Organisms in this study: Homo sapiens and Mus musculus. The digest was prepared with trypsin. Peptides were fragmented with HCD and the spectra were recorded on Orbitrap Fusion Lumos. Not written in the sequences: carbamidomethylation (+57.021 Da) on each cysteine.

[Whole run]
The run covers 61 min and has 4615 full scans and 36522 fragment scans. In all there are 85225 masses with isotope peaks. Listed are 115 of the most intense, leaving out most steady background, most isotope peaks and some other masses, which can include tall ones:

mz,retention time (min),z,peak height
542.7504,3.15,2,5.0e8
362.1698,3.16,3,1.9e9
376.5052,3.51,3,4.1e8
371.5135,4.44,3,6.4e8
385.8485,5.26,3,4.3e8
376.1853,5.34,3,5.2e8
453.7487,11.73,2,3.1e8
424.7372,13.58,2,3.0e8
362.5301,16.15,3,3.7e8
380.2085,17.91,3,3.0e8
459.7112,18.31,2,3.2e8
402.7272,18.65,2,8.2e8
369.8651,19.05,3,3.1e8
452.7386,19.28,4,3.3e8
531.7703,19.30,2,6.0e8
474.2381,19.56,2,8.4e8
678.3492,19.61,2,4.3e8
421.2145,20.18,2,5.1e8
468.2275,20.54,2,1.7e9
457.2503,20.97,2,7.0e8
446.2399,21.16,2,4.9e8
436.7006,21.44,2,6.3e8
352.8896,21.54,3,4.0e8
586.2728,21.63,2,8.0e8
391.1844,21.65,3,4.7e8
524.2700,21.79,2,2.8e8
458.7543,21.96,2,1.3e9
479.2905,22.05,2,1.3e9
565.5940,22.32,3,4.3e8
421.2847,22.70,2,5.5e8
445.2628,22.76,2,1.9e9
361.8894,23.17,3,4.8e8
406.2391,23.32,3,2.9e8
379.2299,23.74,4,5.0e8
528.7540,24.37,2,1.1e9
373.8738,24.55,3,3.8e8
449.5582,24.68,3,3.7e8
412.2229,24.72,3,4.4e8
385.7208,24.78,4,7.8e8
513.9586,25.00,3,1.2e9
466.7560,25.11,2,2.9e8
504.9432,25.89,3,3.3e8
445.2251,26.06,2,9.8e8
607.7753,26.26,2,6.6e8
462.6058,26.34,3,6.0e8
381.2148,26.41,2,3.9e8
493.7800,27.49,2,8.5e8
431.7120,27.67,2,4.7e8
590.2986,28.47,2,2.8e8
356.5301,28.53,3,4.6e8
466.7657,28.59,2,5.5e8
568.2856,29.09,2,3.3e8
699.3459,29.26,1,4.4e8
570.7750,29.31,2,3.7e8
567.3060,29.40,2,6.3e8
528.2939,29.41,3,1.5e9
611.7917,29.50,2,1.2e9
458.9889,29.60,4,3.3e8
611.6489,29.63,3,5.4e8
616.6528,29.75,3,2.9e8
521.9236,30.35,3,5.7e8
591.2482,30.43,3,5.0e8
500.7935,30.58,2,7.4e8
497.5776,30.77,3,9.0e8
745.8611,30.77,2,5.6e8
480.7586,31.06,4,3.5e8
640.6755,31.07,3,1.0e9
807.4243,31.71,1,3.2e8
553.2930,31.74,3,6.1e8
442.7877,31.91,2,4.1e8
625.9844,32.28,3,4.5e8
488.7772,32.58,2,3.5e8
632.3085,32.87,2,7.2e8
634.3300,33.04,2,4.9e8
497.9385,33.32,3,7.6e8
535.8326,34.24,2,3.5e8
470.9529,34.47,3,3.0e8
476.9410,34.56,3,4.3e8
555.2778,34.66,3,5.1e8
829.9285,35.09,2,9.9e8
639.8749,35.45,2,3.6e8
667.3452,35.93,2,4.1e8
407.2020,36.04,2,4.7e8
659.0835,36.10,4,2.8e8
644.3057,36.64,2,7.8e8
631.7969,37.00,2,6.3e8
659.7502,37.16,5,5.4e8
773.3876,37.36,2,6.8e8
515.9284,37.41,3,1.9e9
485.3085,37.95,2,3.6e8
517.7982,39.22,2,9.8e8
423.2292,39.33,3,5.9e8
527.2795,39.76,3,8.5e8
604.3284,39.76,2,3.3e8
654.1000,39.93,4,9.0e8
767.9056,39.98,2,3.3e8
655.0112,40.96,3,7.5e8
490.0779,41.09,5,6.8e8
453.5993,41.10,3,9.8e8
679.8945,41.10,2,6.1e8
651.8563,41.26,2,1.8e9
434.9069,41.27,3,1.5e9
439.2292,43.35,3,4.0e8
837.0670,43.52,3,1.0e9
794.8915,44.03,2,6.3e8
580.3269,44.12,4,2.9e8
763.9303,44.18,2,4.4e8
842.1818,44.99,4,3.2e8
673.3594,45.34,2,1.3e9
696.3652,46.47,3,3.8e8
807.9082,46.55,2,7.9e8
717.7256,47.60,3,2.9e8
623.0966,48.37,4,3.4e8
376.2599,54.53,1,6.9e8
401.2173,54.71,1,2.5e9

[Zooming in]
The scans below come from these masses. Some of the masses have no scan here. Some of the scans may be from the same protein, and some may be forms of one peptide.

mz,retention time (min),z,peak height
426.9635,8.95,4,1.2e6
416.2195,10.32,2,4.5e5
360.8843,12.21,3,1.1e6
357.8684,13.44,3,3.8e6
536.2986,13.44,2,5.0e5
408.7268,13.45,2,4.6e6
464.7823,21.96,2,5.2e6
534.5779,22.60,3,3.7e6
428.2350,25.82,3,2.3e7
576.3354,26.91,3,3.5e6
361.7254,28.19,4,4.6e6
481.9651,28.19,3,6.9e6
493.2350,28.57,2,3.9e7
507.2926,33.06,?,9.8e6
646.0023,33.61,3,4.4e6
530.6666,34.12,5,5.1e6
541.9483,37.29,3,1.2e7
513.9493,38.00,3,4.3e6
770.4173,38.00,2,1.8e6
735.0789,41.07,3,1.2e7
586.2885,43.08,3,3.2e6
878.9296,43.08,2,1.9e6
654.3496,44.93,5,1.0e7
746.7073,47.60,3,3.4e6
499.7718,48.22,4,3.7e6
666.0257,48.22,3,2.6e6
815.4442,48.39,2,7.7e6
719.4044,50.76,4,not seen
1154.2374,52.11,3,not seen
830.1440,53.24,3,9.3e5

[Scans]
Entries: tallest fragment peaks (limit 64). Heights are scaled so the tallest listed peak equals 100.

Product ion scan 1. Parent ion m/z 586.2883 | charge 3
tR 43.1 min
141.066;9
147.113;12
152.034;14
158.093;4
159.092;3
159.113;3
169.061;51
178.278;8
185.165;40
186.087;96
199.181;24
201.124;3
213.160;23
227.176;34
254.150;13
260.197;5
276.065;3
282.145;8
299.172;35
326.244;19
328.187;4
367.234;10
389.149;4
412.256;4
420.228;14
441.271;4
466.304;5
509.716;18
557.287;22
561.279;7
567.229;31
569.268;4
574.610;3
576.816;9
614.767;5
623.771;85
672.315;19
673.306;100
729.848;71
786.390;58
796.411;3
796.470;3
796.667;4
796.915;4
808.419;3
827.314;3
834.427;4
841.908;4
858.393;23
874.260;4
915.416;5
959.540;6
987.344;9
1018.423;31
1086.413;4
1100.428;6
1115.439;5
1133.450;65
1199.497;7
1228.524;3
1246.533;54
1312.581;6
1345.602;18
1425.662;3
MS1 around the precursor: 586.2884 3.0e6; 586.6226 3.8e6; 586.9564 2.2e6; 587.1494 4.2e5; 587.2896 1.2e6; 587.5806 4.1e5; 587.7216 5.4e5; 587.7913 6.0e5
Peptide: GQLLVLDCWDHCIK
Posterior probability: 0.99
Fragment assignments: y(1) (147.113), y(2) (260.197), y(3) (420.228), y(4) (557.287), y(5) (672.315), y(6) (858.393), y(7) (1018.423), y(7)++ (509.716), y(8) (1133.450), y(8)++ (567.229), y(9) (1246.533), y(9)++ (623.771), y(10) (1345.602), y(10)++ (673.306), y(11)++ (729.848), y(12)++ (786.390), b(2) (186.087), b(3) (299.172), b(4) (412.256), y(8)-H2O (1115.439), y(9)-H2O (1228.524), y(9)-H2O++ (614.767), y(13)-NH3++ (841.908), b(2)-NH3 (169.061), b(3)-NH3 (282.145), a(2) (158.093), LV-CO internal (185.165), LL-CO internal (199.181), LV internal (213.160), LL internal (227.176), DC internal (276.065), LLV internal (326.244), VLD internal (328.187), LDC internal (389.149), LVLD internal (441.271), immonium W (159.092)

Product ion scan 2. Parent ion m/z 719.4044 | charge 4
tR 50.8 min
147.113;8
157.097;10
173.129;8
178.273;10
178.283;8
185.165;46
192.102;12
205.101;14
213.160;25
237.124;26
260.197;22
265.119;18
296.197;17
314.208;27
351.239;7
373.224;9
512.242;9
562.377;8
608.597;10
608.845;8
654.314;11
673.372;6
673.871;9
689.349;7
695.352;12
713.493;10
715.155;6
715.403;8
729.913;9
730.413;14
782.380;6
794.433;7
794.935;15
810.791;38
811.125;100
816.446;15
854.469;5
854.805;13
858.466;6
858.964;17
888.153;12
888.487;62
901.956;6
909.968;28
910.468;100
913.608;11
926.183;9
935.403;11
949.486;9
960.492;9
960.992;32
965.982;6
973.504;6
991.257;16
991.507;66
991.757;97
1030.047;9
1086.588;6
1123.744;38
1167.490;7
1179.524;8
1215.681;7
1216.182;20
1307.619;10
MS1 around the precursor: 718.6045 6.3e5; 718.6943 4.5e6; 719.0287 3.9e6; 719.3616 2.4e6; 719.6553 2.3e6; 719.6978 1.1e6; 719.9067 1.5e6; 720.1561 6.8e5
Peptide: VLTMPETCRYQPFKPLSIGGIIILK
Posterior probability: 0.90
Fragment assignments: y(1) (147.113), y(2) (260.197), y(7) (713.493), y(9) (913.608), y(11) (1123.744), y(11)++ (562.377), y(21)++ (1215.681), y(21)+++ (810.791), y(22)+++ (854.469), y(23)+++ (888.153), b(2) (213.160), b(3) (314.208), b(3)-H2O (296.197), a(2) (185.165), precursor-NH3++++ (715.155), PFK internal (373.224), precursor-NH3++++ 13C (715.403), y(21)+++ 13C (811.125), y(22)+++ 13C (854.805)

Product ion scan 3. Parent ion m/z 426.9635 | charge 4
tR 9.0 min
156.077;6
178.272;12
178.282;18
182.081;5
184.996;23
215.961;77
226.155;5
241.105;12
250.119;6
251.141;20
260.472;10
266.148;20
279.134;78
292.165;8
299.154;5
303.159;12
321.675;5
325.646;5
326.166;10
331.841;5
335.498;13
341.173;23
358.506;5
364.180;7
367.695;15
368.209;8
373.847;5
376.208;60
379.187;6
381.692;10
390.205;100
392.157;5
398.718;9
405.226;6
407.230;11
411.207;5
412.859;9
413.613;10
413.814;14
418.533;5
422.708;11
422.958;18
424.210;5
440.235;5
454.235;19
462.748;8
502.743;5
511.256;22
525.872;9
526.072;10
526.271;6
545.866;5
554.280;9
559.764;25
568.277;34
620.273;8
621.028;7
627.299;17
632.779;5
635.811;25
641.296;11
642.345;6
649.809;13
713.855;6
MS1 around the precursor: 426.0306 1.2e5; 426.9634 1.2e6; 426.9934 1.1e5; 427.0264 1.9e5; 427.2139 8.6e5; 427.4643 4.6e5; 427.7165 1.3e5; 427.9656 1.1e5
Peptide: SQRRGGHQNNYKPY
Posterior probability: 0.99
Fragment assignments: y(1) (182.081), y(2) (279.134), y(3) (407.230), b(6) (642.345), b(6)++ (321.675), b(7)++ (390.205), b(7)+++ (260.472), b(8)++ (454.235), b(8)+++ (303.159), b(9)++ (511.256), b(9)+++ (341.173), b(10)++ (568.277), b(10)+++ (379.187), b(11)++ (649.809), b(12)++ (713.855), b(7)-NH3++ (381.692), b(9)-NH3++ (502.743), b(10)-NH3++ (559.764), b(11)-NH3++ (641.296), precursor-NH3++++ (422.708), KP internal (226.155), YK internal (292.165), NNY internal (392.157), precursor-NH3++++ 13C (422.958)

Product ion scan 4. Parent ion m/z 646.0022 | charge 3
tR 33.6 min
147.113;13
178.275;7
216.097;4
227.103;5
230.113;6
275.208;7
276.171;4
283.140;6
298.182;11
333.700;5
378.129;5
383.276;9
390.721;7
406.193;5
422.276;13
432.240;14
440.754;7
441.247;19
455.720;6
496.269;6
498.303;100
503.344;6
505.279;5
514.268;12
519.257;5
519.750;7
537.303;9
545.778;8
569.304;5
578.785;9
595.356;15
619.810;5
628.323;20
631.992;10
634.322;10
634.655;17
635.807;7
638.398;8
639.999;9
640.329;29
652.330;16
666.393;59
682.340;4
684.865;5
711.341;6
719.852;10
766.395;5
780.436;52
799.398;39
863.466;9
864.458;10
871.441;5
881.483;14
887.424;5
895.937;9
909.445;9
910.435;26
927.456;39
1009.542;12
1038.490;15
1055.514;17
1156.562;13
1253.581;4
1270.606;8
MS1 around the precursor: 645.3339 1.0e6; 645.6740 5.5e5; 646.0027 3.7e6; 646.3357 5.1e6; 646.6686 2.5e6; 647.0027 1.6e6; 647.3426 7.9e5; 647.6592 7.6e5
Peptide: RLLDPANTQQFDDFKK
Posterior probability: 0.99
Fragment assignments: y(1) (147.113), y(2) (275.208), y(3) (422.276), y(4) (537.303), y(5) (652.330), y(6) (799.398), y(7) (927.456), y(8) (1055.514), y(9) (1156.562), y(9)++ (578.785), y(10) (1270.606), y(10)++ (635.807), y(12)++ (719.852), b(3) (383.276), b(4) (498.303), b(5) (595.356), b(5)++ (298.182), b(6) (666.393), b(6)++ (333.700), b(7) (780.436), b(7)++ (390.721), b(8) (881.483), b(8)++ (441.247), b(9) (1009.542), b(9)++ (505.279), b(10)++ (569.304), y(5)-H2O (634.322), y(7)-H2O (909.445), y(7)-NH3 (910.435), y(7)-NH3++ (455.720), y(8)-NH3 (1038.490), y(8)-H2O++ (519.257), y(8)-NH3++ (519.750), y(10)-NH3 (1253.581), y(12)-NH3++ (711.341), b(8)-H2O (863.466), b(8)-NH3 (864.458), b(8)-H2O++ (432.240), b(9)-H2O++ (496.269), a(6) (638.398), precursor-H2O+++ (639.999), precursor-NH3+++ (640.329), NT internal (216.097), TQ internal (230.113), FK internal (276.171), PAN internal (283.140), FDD internal (378.129)

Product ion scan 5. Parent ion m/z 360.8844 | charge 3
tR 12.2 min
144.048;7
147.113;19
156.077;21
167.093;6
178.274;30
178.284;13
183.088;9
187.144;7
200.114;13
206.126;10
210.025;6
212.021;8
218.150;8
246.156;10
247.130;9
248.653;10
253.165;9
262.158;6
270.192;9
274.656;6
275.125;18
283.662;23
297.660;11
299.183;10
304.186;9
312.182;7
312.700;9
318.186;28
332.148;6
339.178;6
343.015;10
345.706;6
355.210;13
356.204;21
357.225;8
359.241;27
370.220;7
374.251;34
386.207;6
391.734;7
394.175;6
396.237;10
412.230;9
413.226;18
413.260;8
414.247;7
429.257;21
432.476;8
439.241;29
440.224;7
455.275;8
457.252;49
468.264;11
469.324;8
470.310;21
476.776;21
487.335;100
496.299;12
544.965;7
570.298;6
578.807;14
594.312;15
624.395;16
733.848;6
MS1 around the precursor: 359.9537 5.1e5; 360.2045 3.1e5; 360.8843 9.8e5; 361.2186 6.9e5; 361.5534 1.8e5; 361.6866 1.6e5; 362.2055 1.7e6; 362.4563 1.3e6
Peptide: (carb)-RVGTHIRAK
Posterior probability: 0.90
Fragment assignments: y(1) (147.113), y(2) (218.150), y(3) (374.251), y(4) (487.335), y(5) (624.395), y(5)++ (312.700), y(7)++ (391.734), b(1) (200.114), b(2) (299.183), b(3) (356.204), b(4) (457.252), b(5) (594.312), b(5)++ (297.660), y(3)-NH3 (357.225), y(4)-H2O (469.324), y(4)-NH3 (470.310), y(5)-NH3++ (304.186), b(3)-NH3 (339.178), b(4)-H2O (439.241), b(4)-NH3 (440.224), a(4) (429.257), precursor-NH3+++ (355.210), IR internal (270.192)

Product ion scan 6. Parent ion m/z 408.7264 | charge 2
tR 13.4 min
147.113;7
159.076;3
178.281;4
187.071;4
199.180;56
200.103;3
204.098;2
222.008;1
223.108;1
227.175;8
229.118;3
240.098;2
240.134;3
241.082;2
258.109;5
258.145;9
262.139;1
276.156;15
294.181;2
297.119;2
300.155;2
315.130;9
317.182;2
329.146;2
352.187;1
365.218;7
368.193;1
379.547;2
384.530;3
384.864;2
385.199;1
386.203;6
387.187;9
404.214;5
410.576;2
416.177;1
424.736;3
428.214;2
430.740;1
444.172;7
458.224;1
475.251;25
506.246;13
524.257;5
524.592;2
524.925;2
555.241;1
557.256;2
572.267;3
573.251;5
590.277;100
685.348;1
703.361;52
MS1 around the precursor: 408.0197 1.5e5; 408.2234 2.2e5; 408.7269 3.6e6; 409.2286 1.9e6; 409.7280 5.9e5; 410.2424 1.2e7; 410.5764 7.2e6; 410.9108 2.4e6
Peptide: IIDAQEK
Posterior probability: 0.99
Fragment assignments: y(1) (147.113), y(2) (276.156), y(3) (404.214), y(4) (475.251), y(5) (590.277), y(6) (703.361), y(6)++ (352.187), b(2) (227.175), y(2)-H2O (258.145), y(3)-H2O (386.203), y(3)-NH3 (387.187), y(4)-NH3 (458.224), y(5)-H2O (572.267), y(5)-NH3 (573.251), y(6)-H2O (685.348), a(2) (199.180), DA-CO internal (159.076), DA internal (187.071), AQ internal (200.103), ID internal (229.118), QE-H2O internal (240.098), QE internal (258.109), IDA internal (300.155), DAQ internal (315.130), AQE internal (329.146), IDAQ internal (428.214), DAQE internal (444.172)

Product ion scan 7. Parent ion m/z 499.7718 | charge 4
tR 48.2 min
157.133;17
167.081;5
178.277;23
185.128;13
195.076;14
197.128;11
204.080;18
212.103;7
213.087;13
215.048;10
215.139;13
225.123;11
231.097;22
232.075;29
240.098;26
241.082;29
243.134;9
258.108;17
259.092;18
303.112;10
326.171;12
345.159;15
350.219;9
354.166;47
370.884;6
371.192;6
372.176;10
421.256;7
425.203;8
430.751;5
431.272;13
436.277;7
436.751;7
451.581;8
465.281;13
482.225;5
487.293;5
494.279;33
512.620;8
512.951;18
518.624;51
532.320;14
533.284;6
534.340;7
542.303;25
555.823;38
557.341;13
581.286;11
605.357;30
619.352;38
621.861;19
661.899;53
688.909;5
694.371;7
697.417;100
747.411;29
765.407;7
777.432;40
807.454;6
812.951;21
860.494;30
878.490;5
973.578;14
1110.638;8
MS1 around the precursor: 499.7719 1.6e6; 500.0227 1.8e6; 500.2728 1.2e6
Peptide: EELACALVHILQSTGRAK
Posterior probability: 0.99
Fragment assignments: y(4) (431.272), y(5) (532.320), y(6) (619.352), y(7) (747.411), y(8) (860.494), y(8)++ (430.751), y(9) (973.578), y(9)++ (487.293), y(10) (1110.638), y(10)++ (555.823), y(10)+++ (370.884), y(11)++ (605.357), y(12)++ (661.899), y(13)++ (697.417), y(13)+++ (465.281), y(14)++ (777.432), y(14)+++ (518.624), y(15)++ (812.951), y(15)+++ (542.303), b(2) (259.092), b(3) (372.176), y(13)-NH3++ (688.909), b(2)-H2O (241.082), b(3)-H2O (354.166), b(4)-H2O (425.203), a(2) (231.097), LA-CO internal (157.133), LA internal (185.128), AC-CO internal (204.080), EL-CO internal (215.139), EL-H2O internal (225.123), AC internal (232.075), EL internal (243.134), ACA internal (303.112), LAC internal (345.159), LVH internal (350.219), ALVH internal (421.256)

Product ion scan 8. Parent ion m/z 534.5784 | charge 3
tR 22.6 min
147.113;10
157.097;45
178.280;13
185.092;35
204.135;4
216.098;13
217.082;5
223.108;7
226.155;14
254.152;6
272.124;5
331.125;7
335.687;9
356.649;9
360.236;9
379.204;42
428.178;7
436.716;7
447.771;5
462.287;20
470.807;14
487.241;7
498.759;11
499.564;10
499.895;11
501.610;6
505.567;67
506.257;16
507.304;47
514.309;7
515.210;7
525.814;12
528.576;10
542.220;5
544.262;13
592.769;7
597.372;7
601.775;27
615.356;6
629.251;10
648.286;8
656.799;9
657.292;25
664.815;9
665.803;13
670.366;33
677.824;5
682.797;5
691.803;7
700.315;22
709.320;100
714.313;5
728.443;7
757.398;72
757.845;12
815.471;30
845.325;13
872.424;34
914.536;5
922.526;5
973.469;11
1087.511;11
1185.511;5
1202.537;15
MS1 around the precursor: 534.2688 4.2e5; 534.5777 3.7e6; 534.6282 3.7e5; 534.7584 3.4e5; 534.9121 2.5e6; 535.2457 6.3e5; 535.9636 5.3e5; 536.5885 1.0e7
Peptide: SPSQDNTDSYFRGK
Posterior probability: 0.99
Fragment assignments: y(1) (147.113), y(2) (204.135), y(3) (360.236), y(4) (507.304), y(4)++ (254.152), y(5) (670.366), y(5)++ (335.687), y(6) (757.398), y(6)++ (379.204), y(7) (872.424), y(7)++ (436.716), y(8) (973.469), y(8)++ (487.241), y(9) (1087.511), y(9)++ (544.262), y(10) (1202.537), y(10)++ (601.775), y(11)++ (665.803), y(12)++ (709.320), y(13)++ (757.845), y(13)+++ (505.567), b(2) (185.092), b(3) (272.124), b(5) (515.210), b(6) (629.251), b(8) (845.325), y(10)-NH3 (1185.511), y(10)-H2O++ (592.769), y(11)-H2O++ (656.799), y(11)-NH3++ (657.292), y(12)-H2O++ (700.315), a(2) (157.097), precursor-H2O+++ (528.576), SQ internal (216.098), TD internal (217.082), SQD internal (331.125), PSQD internal (428.178), PSQDN internal (542.220)

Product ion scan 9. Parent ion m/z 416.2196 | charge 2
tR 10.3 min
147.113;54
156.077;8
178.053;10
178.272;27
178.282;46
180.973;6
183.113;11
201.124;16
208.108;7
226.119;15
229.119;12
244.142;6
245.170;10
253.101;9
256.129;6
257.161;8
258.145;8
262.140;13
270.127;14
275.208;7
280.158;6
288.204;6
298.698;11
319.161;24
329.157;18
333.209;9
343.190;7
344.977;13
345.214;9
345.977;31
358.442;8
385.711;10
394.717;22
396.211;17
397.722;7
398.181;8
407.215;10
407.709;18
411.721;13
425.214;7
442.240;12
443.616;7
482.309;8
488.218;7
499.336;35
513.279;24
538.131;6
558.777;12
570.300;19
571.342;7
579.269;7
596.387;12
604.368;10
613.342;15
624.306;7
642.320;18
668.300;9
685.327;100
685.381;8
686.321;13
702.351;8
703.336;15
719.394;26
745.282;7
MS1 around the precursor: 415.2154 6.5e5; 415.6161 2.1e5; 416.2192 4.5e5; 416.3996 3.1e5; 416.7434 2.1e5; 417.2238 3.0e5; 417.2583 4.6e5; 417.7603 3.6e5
Peptide: (carb)-ERLAGDK
Posterior probability: 0.80
Fragment assignments: y(1) (147.113), y(2) (262.140), y(3) (319.161), b(2) (329.157), b(3) (442.240), b(4) (513.279), b(5) (570.300), b(6) (685.327), b(3)-NH3 (425.214), b(6)-NH3 (668.300), precursor-H2O++ (407.215), precursor-NH3++ (407.709)

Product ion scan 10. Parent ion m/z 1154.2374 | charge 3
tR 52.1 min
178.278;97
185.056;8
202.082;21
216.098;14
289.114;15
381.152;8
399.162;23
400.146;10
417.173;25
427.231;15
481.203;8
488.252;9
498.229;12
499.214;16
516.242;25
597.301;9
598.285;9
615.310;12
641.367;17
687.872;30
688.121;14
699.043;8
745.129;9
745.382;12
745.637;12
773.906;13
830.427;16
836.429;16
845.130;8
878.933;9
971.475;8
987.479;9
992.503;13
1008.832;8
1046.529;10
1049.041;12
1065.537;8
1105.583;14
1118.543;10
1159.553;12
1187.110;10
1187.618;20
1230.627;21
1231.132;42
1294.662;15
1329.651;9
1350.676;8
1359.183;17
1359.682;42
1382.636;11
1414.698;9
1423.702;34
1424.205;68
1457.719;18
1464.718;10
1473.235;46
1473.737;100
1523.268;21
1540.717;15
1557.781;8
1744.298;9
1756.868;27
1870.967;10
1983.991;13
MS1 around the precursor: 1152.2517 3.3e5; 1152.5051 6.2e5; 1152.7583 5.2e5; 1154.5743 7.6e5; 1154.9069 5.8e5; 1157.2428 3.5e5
Peptide: SNSQVVEEQSYLLNIAEVQAVSRCDYFLAK
Posterior probability: 0.99
Fragment assignments: y(5) (641.367), y(9) (1159.553), y(11) (1329.651), y(12) (1457.719), y(15) (1756.868), y(15)++ (878.933), y(17) (1983.991), y(17)++ (992.503), y(18)++ (1049.041), y(19)++ (1105.583), y(20)++ (1187.110), y(21)++ (1230.627), y(22)++ (1294.662), y(23)++ (1359.183), y(24)++ (1423.702), y(25)++ (1473.235), b(2) (202.082), b(3) (289.114), b(4) (417.173), b(5) (516.242), b(6) (615.310), y(23)-NH3++ (1350.676), y(24)-H2O++ (1414.698), y(25)-NH3++ (1464.718), b(2)-NH3 (185.056), b(4)-H2O (399.162), b(4)-NH3 (400.146), b(5)-H2O (498.229), b(5)-NH3 (499.214), b(6)-H2O (597.301), b(6)-NH3 (598.285), SQ internal (216.098), y(20)++ 13C (1187.618), y(21)++ 13C (1231.132), y(23)++ 13C (1359.682), y(24)++ 13C (1424.205), y(25)++ 13C (1473.737)

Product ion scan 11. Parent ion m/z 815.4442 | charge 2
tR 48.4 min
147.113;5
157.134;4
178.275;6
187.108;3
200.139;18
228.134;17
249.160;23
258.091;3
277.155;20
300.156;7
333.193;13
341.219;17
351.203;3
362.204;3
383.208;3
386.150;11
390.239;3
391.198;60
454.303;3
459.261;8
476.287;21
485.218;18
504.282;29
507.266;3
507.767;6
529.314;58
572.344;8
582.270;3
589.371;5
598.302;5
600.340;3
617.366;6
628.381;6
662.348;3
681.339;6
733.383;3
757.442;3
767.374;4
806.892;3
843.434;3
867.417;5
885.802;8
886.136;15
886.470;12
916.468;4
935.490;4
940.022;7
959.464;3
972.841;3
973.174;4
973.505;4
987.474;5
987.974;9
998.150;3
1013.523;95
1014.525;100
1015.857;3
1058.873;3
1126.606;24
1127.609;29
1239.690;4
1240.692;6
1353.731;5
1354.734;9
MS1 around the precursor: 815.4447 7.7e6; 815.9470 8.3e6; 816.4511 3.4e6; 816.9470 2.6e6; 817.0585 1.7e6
Peptide: YLNILPCQVPVWK
Posterior probability: 0.99
Fragment assignments: y(1) (147.113), y(2) (333.193), y(4) (529.314), y(5) (628.381), y(7) (916.468), y(8) (1013.523), y(8)++ (507.266), y(9) (1126.606), y(10) (1239.690), y(11) (1353.731), b(2) (277.155), b(3) (391.198), b(4) (504.282), b(5) (617.366), b(5)-NH3 (600.340), a(2) (249.160), a(4) (476.287), a(5) (589.371), LN-CO internal (200.139), LN internal (228.134), PC internal (258.091), LNI internal (341.219), PVW internal (383.208), PCQ internal (386.150), LNIL internal (454.303), PCQV internal (485.218), PCQVP internal (582.270), PCQVPV internal (681.339), y(8) 13C (1014.525), y(9) 13C (1127.609)

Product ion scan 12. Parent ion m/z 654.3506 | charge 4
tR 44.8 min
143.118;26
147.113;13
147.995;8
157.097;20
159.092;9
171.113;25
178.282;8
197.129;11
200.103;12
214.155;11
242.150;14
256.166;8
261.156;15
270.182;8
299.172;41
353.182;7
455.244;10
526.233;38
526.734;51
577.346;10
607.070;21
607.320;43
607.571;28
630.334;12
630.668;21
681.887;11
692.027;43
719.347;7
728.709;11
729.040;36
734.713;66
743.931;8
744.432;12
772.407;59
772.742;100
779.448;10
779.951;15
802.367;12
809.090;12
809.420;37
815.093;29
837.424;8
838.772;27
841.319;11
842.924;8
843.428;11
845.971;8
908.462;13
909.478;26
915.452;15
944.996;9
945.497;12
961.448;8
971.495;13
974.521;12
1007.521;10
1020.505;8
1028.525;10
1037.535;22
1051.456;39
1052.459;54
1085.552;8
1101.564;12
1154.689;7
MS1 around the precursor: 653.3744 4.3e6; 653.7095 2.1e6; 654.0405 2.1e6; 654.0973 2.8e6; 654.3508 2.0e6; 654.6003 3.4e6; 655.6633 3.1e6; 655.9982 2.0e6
Peptide: unknown

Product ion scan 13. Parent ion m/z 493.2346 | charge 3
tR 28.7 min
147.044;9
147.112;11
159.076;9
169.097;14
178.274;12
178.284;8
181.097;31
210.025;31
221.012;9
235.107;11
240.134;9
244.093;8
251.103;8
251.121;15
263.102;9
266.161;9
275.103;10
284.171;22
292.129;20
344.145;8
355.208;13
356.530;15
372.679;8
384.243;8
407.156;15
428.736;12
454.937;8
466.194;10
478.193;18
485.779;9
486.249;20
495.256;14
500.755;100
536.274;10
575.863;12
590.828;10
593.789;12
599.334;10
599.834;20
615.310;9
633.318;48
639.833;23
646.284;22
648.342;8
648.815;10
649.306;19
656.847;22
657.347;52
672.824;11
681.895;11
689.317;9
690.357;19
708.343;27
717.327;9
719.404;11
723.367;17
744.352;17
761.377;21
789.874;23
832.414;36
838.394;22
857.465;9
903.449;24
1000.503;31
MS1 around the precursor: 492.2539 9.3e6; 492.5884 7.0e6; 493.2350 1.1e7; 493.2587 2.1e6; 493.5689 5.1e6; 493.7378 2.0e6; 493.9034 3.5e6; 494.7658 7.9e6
Peptide: YQDAPAAQFMAHK
Posterior probability: 0.99
Fragment assignments: y(1) (147.112), y(2) (284.171), y(3) (355.208), y(4) (486.249), y(5) (633.318), y(6) (761.377), y(7) (832.414), y(8) (903.449), y(9) (1000.503), y(9)++ (500.755), y(10)++ (536.274), y(11)++ (593.789), b(2) (292.129), b(3) (407.156), b(4) (478.193), b(6) (646.284), b(7) (717.327), y(2)-H2O (266.161), y(6)-NH3 (744.352), y(6)-NH3++ (372.679), y(12)-H2O++ (648.815), y(12)-NH3++ (649.306), b(2)-NH3 (275.103), AP internal (169.097), APA internal (240.134), QD internal (244.093)

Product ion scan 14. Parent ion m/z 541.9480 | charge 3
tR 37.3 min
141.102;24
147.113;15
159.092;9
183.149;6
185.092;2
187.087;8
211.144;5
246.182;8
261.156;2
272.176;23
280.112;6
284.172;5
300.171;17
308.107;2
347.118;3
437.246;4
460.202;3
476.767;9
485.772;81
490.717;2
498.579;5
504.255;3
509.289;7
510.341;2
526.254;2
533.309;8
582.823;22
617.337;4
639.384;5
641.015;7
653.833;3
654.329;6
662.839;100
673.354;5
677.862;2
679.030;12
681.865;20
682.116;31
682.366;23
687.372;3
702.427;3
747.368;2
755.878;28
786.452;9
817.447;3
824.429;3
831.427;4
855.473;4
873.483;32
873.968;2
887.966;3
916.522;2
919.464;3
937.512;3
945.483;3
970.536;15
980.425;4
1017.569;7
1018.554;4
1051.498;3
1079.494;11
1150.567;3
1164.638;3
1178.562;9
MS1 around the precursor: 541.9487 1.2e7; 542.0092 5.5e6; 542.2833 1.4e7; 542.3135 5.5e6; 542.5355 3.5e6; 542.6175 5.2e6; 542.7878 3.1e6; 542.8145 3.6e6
Peptide: LWCFTVDRGSGVVK
Posterior probability: 0.99
Fragment assignments: y(1) (147.113), y(2) (246.182), y(7) (702.427), y(8) (817.447), y(9) (916.522), y(10) (1017.569), y(10)++ (509.289), y(11) (1164.638), y(11)++ (582.823), y(12)++ (662.839), y(13)++ (755.878), y(13)+++ (504.255), b(2) (300.171), b(3) (460.202), y(12)-H2O++ (653.833), y(12)-NH3++ (654.329), y(13)-NH3++ (747.368), a(2) (272.176), immonium W (159.092)
Probable second peptide in the scan: LPSFELLHK (2+), giving b(2) (211.144), y(2) (284.172), y(4) (510.341), y(5) (639.384), b(6) (687.372), y(6) (786.452), y(7) (873.483), b(8) (937.512), y(8) (970.536)

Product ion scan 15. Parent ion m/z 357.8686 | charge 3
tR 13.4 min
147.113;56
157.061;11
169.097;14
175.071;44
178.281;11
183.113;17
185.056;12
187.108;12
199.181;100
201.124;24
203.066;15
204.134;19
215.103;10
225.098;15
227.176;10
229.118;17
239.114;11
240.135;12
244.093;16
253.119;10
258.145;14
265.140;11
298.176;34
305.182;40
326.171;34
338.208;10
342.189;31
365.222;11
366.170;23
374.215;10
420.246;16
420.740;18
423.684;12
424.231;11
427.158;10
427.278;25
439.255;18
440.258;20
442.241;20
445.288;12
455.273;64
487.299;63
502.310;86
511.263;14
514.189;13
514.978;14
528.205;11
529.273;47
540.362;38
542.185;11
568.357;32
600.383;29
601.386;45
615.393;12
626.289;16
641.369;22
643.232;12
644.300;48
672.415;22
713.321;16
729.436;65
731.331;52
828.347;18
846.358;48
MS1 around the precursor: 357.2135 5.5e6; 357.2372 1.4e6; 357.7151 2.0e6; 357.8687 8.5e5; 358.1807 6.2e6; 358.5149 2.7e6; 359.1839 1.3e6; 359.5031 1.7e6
Peptide: VDQGGLGARAK
Posterior probability: 0.99
Fragment assignments: y(1) (147.113), y(4) (445.288), y(5) (502.310), y(6) (615.393), y(7) (672.415), y(8) (729.436), y(8)++ (365.222), b(2) (215.103), y(2)-NH3 (201.124), y(4)-H2O (427.278), y(9)-NH3++ (420.740), a(2) (187.108)
Probable second peptide in the scan: LLDSDSHTGK (3+), giving y(2) (204.134), b(2) (227.176), y(3) (305.182), y(4) (442.241), y(5) (529.273), y(6) (644.300), y(7) (731.331), y(8) (846.358)

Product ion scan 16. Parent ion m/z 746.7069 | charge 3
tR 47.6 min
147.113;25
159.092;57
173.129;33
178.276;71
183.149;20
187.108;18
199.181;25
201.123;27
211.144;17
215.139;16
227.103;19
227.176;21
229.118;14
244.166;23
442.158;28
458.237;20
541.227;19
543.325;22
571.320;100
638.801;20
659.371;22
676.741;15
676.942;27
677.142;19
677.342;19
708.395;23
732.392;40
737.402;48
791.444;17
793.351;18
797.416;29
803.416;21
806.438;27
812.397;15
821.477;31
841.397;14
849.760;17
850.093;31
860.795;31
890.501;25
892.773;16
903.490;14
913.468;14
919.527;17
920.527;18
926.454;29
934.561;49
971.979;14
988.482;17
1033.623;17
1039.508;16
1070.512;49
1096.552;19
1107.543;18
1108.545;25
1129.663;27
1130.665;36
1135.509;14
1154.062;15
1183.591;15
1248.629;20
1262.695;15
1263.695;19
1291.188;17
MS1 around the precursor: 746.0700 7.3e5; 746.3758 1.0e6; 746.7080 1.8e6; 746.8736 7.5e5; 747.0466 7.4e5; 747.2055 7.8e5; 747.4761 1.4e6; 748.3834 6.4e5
Peptide: no confident match

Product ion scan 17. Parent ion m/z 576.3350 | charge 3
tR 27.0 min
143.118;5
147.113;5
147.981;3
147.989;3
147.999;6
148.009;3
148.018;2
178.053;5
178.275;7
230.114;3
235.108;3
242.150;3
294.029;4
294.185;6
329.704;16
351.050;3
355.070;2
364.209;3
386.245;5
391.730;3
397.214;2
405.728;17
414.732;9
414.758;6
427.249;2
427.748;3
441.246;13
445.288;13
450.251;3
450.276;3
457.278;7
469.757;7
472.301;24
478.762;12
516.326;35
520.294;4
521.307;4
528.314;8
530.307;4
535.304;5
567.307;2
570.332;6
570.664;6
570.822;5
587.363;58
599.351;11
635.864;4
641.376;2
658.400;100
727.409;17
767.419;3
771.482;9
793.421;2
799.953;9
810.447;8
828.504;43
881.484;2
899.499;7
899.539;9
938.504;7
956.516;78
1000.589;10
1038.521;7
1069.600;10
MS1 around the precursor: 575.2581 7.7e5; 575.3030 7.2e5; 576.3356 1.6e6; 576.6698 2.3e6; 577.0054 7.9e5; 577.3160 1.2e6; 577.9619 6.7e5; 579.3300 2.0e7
Peptide: KGTGIAAQTAGIAAAARAK
Posterior probability: 0.99
Fragment assignments: y(1) (147.113), y(4) (445.288), y(5) (516.326), y(6) (587.363), y(6)++ (294.185), y(7) (658.400), y(7)++ (329.704), y(8) (771.482), y(8)++ (386.245), y(9) (828.504), y(9)++ (414.758), y(10) (899.539), y(10)++ (450.276), y(11) (1000.589), y(14)++ (635.864), y(18)++ (799.953), b(5) (457.278), b(6) (528.314), b(7) (599.351), b(8) (727.409), b(8)++ (364.209), b(9)++ (414.732), b(10) (899.499), b(10)++ (450.251), b(11) (956.516), b(11)++ (478.762), b(12) (1069.600), b(12)++ (535.304), b(13)++ (570.822), y(7)-NH3 (641.376), b(9)-H2O (810.447), b(9)-H2O++ (405.728), b(10)-H2O (881.484), b(10)-H2O++ (441.246), b(11)-H2O (938.504), b(11)-H2O++ (469.757), precursor-H2O+++ (570.332), precursor-NH3+++ (570.664), QT internal (230.114), GIA internal (242.150)

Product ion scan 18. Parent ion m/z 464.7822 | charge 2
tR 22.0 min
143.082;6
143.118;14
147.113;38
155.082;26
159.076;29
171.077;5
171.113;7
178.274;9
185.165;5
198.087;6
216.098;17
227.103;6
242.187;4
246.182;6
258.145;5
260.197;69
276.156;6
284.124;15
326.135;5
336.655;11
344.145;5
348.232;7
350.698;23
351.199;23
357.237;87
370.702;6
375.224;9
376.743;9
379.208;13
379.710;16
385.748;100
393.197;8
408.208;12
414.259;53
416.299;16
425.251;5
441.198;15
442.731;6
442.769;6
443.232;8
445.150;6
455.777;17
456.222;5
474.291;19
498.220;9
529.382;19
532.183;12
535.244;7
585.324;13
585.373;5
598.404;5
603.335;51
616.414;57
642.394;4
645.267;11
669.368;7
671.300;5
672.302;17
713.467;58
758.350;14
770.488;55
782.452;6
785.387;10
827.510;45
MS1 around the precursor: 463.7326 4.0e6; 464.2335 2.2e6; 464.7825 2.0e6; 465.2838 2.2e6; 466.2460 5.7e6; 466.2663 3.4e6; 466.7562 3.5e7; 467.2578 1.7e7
Peptide: TGGPSIRIK
Posterior probability: 0.99
Fragment assignments: y(1) (147.113), y(2) (260.197), y(3) (416.299), y(4) (529.382), y(5) (616.414), y(6) (713.467), y(6)++ (357.237), y(7) (770.488), y(7)++ (385.748), y(8) (827.510), y(8)++ (414.259), b(2) (159.076), b(3) (216.098), b(7) (669.368), b(8) (782.452), y(2)-H2O (242.187), y(5)-H2O (598.404), y(6)-H2O++ (348.232), y(7)-H2O++ (376.743), b(3)-H2O (198.087), precursor-H2O++ (455.777), GP internal (155.082)

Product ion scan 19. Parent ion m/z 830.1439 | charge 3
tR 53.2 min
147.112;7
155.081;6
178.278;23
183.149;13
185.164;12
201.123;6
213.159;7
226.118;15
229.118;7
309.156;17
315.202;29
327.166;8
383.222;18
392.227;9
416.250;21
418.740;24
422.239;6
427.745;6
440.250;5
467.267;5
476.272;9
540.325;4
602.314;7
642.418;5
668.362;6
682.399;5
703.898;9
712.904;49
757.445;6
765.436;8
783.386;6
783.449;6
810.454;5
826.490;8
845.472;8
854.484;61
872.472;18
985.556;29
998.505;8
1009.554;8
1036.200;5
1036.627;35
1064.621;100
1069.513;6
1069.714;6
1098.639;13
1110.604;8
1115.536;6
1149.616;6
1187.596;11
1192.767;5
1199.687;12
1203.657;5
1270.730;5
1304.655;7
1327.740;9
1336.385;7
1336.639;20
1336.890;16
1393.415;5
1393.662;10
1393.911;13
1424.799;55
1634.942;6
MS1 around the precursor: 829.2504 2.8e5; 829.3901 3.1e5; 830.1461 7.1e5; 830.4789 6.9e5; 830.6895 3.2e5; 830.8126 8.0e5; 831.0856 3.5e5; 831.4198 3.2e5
Peptide: ARQLAAATAPIPGATLLDDLITPAK
Posterior probability: 0.99
Fragment assignments: y(1) (147.112), y(3) (315.202), y(4) (416.250), y(6) (642.418), y(7) (757.445), y(8) (872.472), y(9) (985.556), y(10) (1098.639), y(11) (1199.687), y(12) (1270.730), y(13) (1327.740), y(14) (1424.799), y(14)++ (712.904), y(16) (1634.942), b(5) (540.325), b(7) (682.399), b(8) (783.449), b(8)++ (392.227), b(9) (854.484), b(9)++ (427.745), b(10)++ (476.272), b(11) (1064.621), y(2)-NH3 (201.123), y(14)-H2O++ (703.898), b(8)-H2O (765.436), b(8)-H2O++ (383.222), b(9)-H2O++ (418.740), b(10)-H2O++ (467.267), a(9) (826.490), a(11) (1036.627), PG internal (155.081), PGA internal (226.118), LD internal (229.118), PGAT internal (327.166), PGATL internal (440.250)

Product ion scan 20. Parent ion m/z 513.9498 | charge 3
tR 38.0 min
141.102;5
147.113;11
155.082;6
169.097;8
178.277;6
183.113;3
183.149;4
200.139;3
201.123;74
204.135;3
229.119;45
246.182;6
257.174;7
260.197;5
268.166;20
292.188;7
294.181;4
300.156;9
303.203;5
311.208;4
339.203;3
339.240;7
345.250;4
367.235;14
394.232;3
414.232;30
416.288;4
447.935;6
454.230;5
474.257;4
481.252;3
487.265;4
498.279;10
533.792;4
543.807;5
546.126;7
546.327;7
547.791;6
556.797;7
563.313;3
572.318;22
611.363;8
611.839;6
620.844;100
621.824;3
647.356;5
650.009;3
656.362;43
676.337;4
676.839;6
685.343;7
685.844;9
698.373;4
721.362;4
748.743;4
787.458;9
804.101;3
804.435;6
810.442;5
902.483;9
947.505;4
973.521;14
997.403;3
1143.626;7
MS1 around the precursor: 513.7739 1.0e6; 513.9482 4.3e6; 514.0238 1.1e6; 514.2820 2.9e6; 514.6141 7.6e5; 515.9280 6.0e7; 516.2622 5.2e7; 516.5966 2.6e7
Peptide: DLAPGIADSLRHFK
Posterior probability: 0.99
Fragment assignments: y(1) (147.113), y(2) (294.181), y(6) (787.458), y(6)++ (394.232), y(7) (902.483), y(8) (973.521), y(8)++ (487.265), y(9)++ (543.807), y(10) (1143.626), y(10)++ (572.318), y(11)++ (620.844), y(11)+++ (414.232), y(12)++ (656.362), b(2) (229.119), b(3) (300.156), b(5) (454.230), y(10)-H2O++ (563.313), y(11)-H2O++ (611.839), y(12)-H2O++ (647.356), a(2) (201.123), AP-CO internal (141.102), PG internal (155.082), AP internal (169.097), PGI internal (268.166), LAPG internal (339.203)

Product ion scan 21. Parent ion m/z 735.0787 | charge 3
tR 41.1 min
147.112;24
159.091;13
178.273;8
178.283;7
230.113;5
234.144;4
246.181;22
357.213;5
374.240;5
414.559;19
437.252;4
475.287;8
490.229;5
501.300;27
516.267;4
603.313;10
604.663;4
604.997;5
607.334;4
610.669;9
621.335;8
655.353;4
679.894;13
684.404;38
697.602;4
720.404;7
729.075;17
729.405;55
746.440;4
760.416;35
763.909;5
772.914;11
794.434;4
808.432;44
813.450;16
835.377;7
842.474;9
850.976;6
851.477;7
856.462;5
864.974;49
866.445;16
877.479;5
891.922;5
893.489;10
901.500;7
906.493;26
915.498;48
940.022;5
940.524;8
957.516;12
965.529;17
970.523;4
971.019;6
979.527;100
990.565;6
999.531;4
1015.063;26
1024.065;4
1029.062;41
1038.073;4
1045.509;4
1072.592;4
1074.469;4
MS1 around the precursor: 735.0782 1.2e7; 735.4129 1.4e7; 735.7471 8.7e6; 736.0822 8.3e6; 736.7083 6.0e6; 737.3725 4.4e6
Peptide: RIVSLDSANTRLMSALTQVK
Posterior probability: 0.99
Fragment assignments: y(1) (147.112), y(2) (246.181), y(3) (374.240), y(4) (475.287), y(7) (746.440), y(8) (877.479), y(9) (990.565), y(14)++ (760.416), y(19)++ (1024.065), b(6) (684.404), b(8) (842.474), b(11)++ (607.334), b(13)++ (729.405), b(14)++ (772.914), b(15)++ (808.432), b(16)++ (864.974), b(17)++ (915.498), b(18)++ (979.527), b(19)++ (1029.062), y(3)-NH3 (357.213), y(19)-H2O++ (1015.063), b(14)-H2O++ (763.909), b(16)-NH3++ (856.462), b(17)-H2O++ (906.493), b(18)-H2O++ (970.523), b(18)-NH3++ (971.019), precursor-H2O+++ (729.075), TQ internal (230.113)

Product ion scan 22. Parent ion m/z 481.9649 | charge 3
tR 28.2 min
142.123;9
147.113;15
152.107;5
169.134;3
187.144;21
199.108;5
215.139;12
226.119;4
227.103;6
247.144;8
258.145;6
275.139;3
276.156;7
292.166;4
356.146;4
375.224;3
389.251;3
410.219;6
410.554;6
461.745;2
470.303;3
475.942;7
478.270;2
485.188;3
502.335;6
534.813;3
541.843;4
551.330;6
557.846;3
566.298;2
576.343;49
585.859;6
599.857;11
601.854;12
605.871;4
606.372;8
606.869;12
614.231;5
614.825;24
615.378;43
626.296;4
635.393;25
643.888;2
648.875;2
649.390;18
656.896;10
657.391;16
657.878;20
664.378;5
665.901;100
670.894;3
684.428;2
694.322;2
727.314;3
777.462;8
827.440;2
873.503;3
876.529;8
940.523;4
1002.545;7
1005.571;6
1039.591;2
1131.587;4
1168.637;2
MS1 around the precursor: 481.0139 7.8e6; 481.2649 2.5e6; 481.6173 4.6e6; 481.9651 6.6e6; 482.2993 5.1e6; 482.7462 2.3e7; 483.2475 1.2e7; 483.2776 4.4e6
Peptide: ITFIRNSRPLVK
Posterior probability: 0.90
Fragment assignments: y(1) (147.113), y(9)++ (541.843), y(10)++ (615.378), y(11)++ (665.901), b(2) (215.139), b(10)++ (599.857), b(11)++ (649.390), y(10)-H2O++ (606.372), y(10)-NH3++ (606.869), y(11)-H2O++ (656.896), y(11)-NH3++ (657.391), a(2) (187.144)
Probable second peptide in the scan: LTPEEEEILNKK (3+), giving y(3) (389.251), y(4) (502.335), y(7) (873.503), y(8) (1002.545), y(9) (1131.587)

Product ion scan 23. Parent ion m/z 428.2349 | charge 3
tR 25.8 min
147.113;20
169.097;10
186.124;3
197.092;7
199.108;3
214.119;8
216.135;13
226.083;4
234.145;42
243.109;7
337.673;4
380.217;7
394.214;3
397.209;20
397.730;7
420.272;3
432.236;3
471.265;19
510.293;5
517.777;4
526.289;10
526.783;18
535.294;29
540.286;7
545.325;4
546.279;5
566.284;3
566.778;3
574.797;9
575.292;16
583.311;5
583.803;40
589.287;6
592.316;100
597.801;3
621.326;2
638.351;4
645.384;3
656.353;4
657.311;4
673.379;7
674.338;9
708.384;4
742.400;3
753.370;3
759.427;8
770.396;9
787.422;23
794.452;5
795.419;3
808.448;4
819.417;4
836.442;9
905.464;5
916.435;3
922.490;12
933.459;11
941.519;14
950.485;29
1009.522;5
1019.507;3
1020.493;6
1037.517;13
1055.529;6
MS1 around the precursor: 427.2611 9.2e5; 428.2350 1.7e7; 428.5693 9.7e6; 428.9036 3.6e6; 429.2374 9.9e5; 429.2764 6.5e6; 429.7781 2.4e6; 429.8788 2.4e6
Peptide: VNQFRQLYSK
Posterior probability: 0.99
Fragment assignments: y(1) (147.113), y(2) (234.145), y(3) (397.209), y(3)++ (199.108), y(4) (510.293), y(5) (638.351), y(6) (794.452), y(6)++ (397.730), y(7) (941.519), y(7)++ (471.265), y(8)++ (535.294), y(9)++ (592.316), b(2) (214.119), y(2)-H2O (216.135), y(5)-NH3 (621.326), y(8)-H2O++ (526.289), y(8)-NH3++ (526.783), y(9)-H2O++ (583.311), y(9)-NH3++ (583.803), b(2)-NH3 (197.092), a(2) (186.124), NQ internal (243.109), QFR internal (432.236), NQFR internal (546.279)

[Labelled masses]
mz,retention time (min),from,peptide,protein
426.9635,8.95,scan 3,SQRRGGHQNNYKPY,HNRNPAB
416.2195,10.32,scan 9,(carb)-ERLAGDK (uncertain),"SHMT1, if the peptide is right"
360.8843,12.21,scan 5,(carb)-RVGTHIRAK,RPL36
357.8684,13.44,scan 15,VDQGGLGARAK,RASAL2
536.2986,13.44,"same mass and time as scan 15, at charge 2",VDQGGLGARAK,RASAL2
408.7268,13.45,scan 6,IIDAQEK,RASAL2 (or a close relative)
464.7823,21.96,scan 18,TGGPSIRIK,RASAL2
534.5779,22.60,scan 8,SPSQDNTDSYFRGK,RASAL2
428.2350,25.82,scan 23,VNQFRQLYSK,PSMD1
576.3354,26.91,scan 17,KGTGIAAQTAGIAAAARAK,MRPS11
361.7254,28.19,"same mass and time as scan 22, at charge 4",ITFIRNSRPLVK,UFD1
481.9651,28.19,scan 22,ITFIRNSRPLVK,UFD1
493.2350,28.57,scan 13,YQDAPAAQFMAHK,KEAP1
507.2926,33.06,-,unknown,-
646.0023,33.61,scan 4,RLLDPANTQQFDDFKK,WDR59
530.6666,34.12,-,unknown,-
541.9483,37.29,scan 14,LWCFTVDRGSGVVK,TRIM32
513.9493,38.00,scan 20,DLAPGIADSLRHFK,POLR1B
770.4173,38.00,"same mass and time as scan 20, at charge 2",DLAPGIADSLRHFK,POLR1B
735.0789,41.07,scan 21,RIVSLDSANTRLMSALTQVK,RASAL2
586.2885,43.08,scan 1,GQLLVLDCWDHCIK,TRIM32
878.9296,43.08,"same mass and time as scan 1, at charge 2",GQLLVLDCWDHCIK,TRIM32
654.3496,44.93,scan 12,unknown,-
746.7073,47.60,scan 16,unknown,-
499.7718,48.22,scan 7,EELACALVHILQSTGRAK,RASAL2
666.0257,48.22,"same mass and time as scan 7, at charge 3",EELACALVHILQSTGRAK,RASAL2
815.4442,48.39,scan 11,YLNILPCQVPVWK,WDR59
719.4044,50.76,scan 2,VLTMPETCRYQPFKPLSIGGIIILK,PSMD1
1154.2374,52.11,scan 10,SNSQVVEEQSYLLNIAEVQAVSRCDYFLAK,TRIM32
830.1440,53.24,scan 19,ARQLAAATAPIPGATLLDDLITPAK,GPATCH1

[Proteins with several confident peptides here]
- Scans 1, 10 and 14: 3 peptides of E3 ubiquitin-protein ligase TRIM32 (TRIM32, Q13049). These scans cover residues 216-245, 493-506 and 628-641 of its 653 residues.
- Scans 2 and 23: 2 peptides of 26S proteasome non-ATPase regulatory subunit 1 (PSMD1, Q99460). These scans cover residues 706-715 and 891-915 of its 953 residues.
- Scans 4 and 11: 2 peptides of GATOR2 complex protein WDR59 (WDR59, Q6PJI9). These scans cover residues 227-239 and 849-864 of its 974 residues.
- Scans 6, 7, 8, 15, 18 and 21: 6 peptides of Ras GTPase-activating protein nGAP (RASAL2, Q9UJF2). These scans cover residues 279-287, 329-346, 663-676, 873-883 and 1081-1107 of its 1139 residues. 1 of the peptides could also come from a close relative.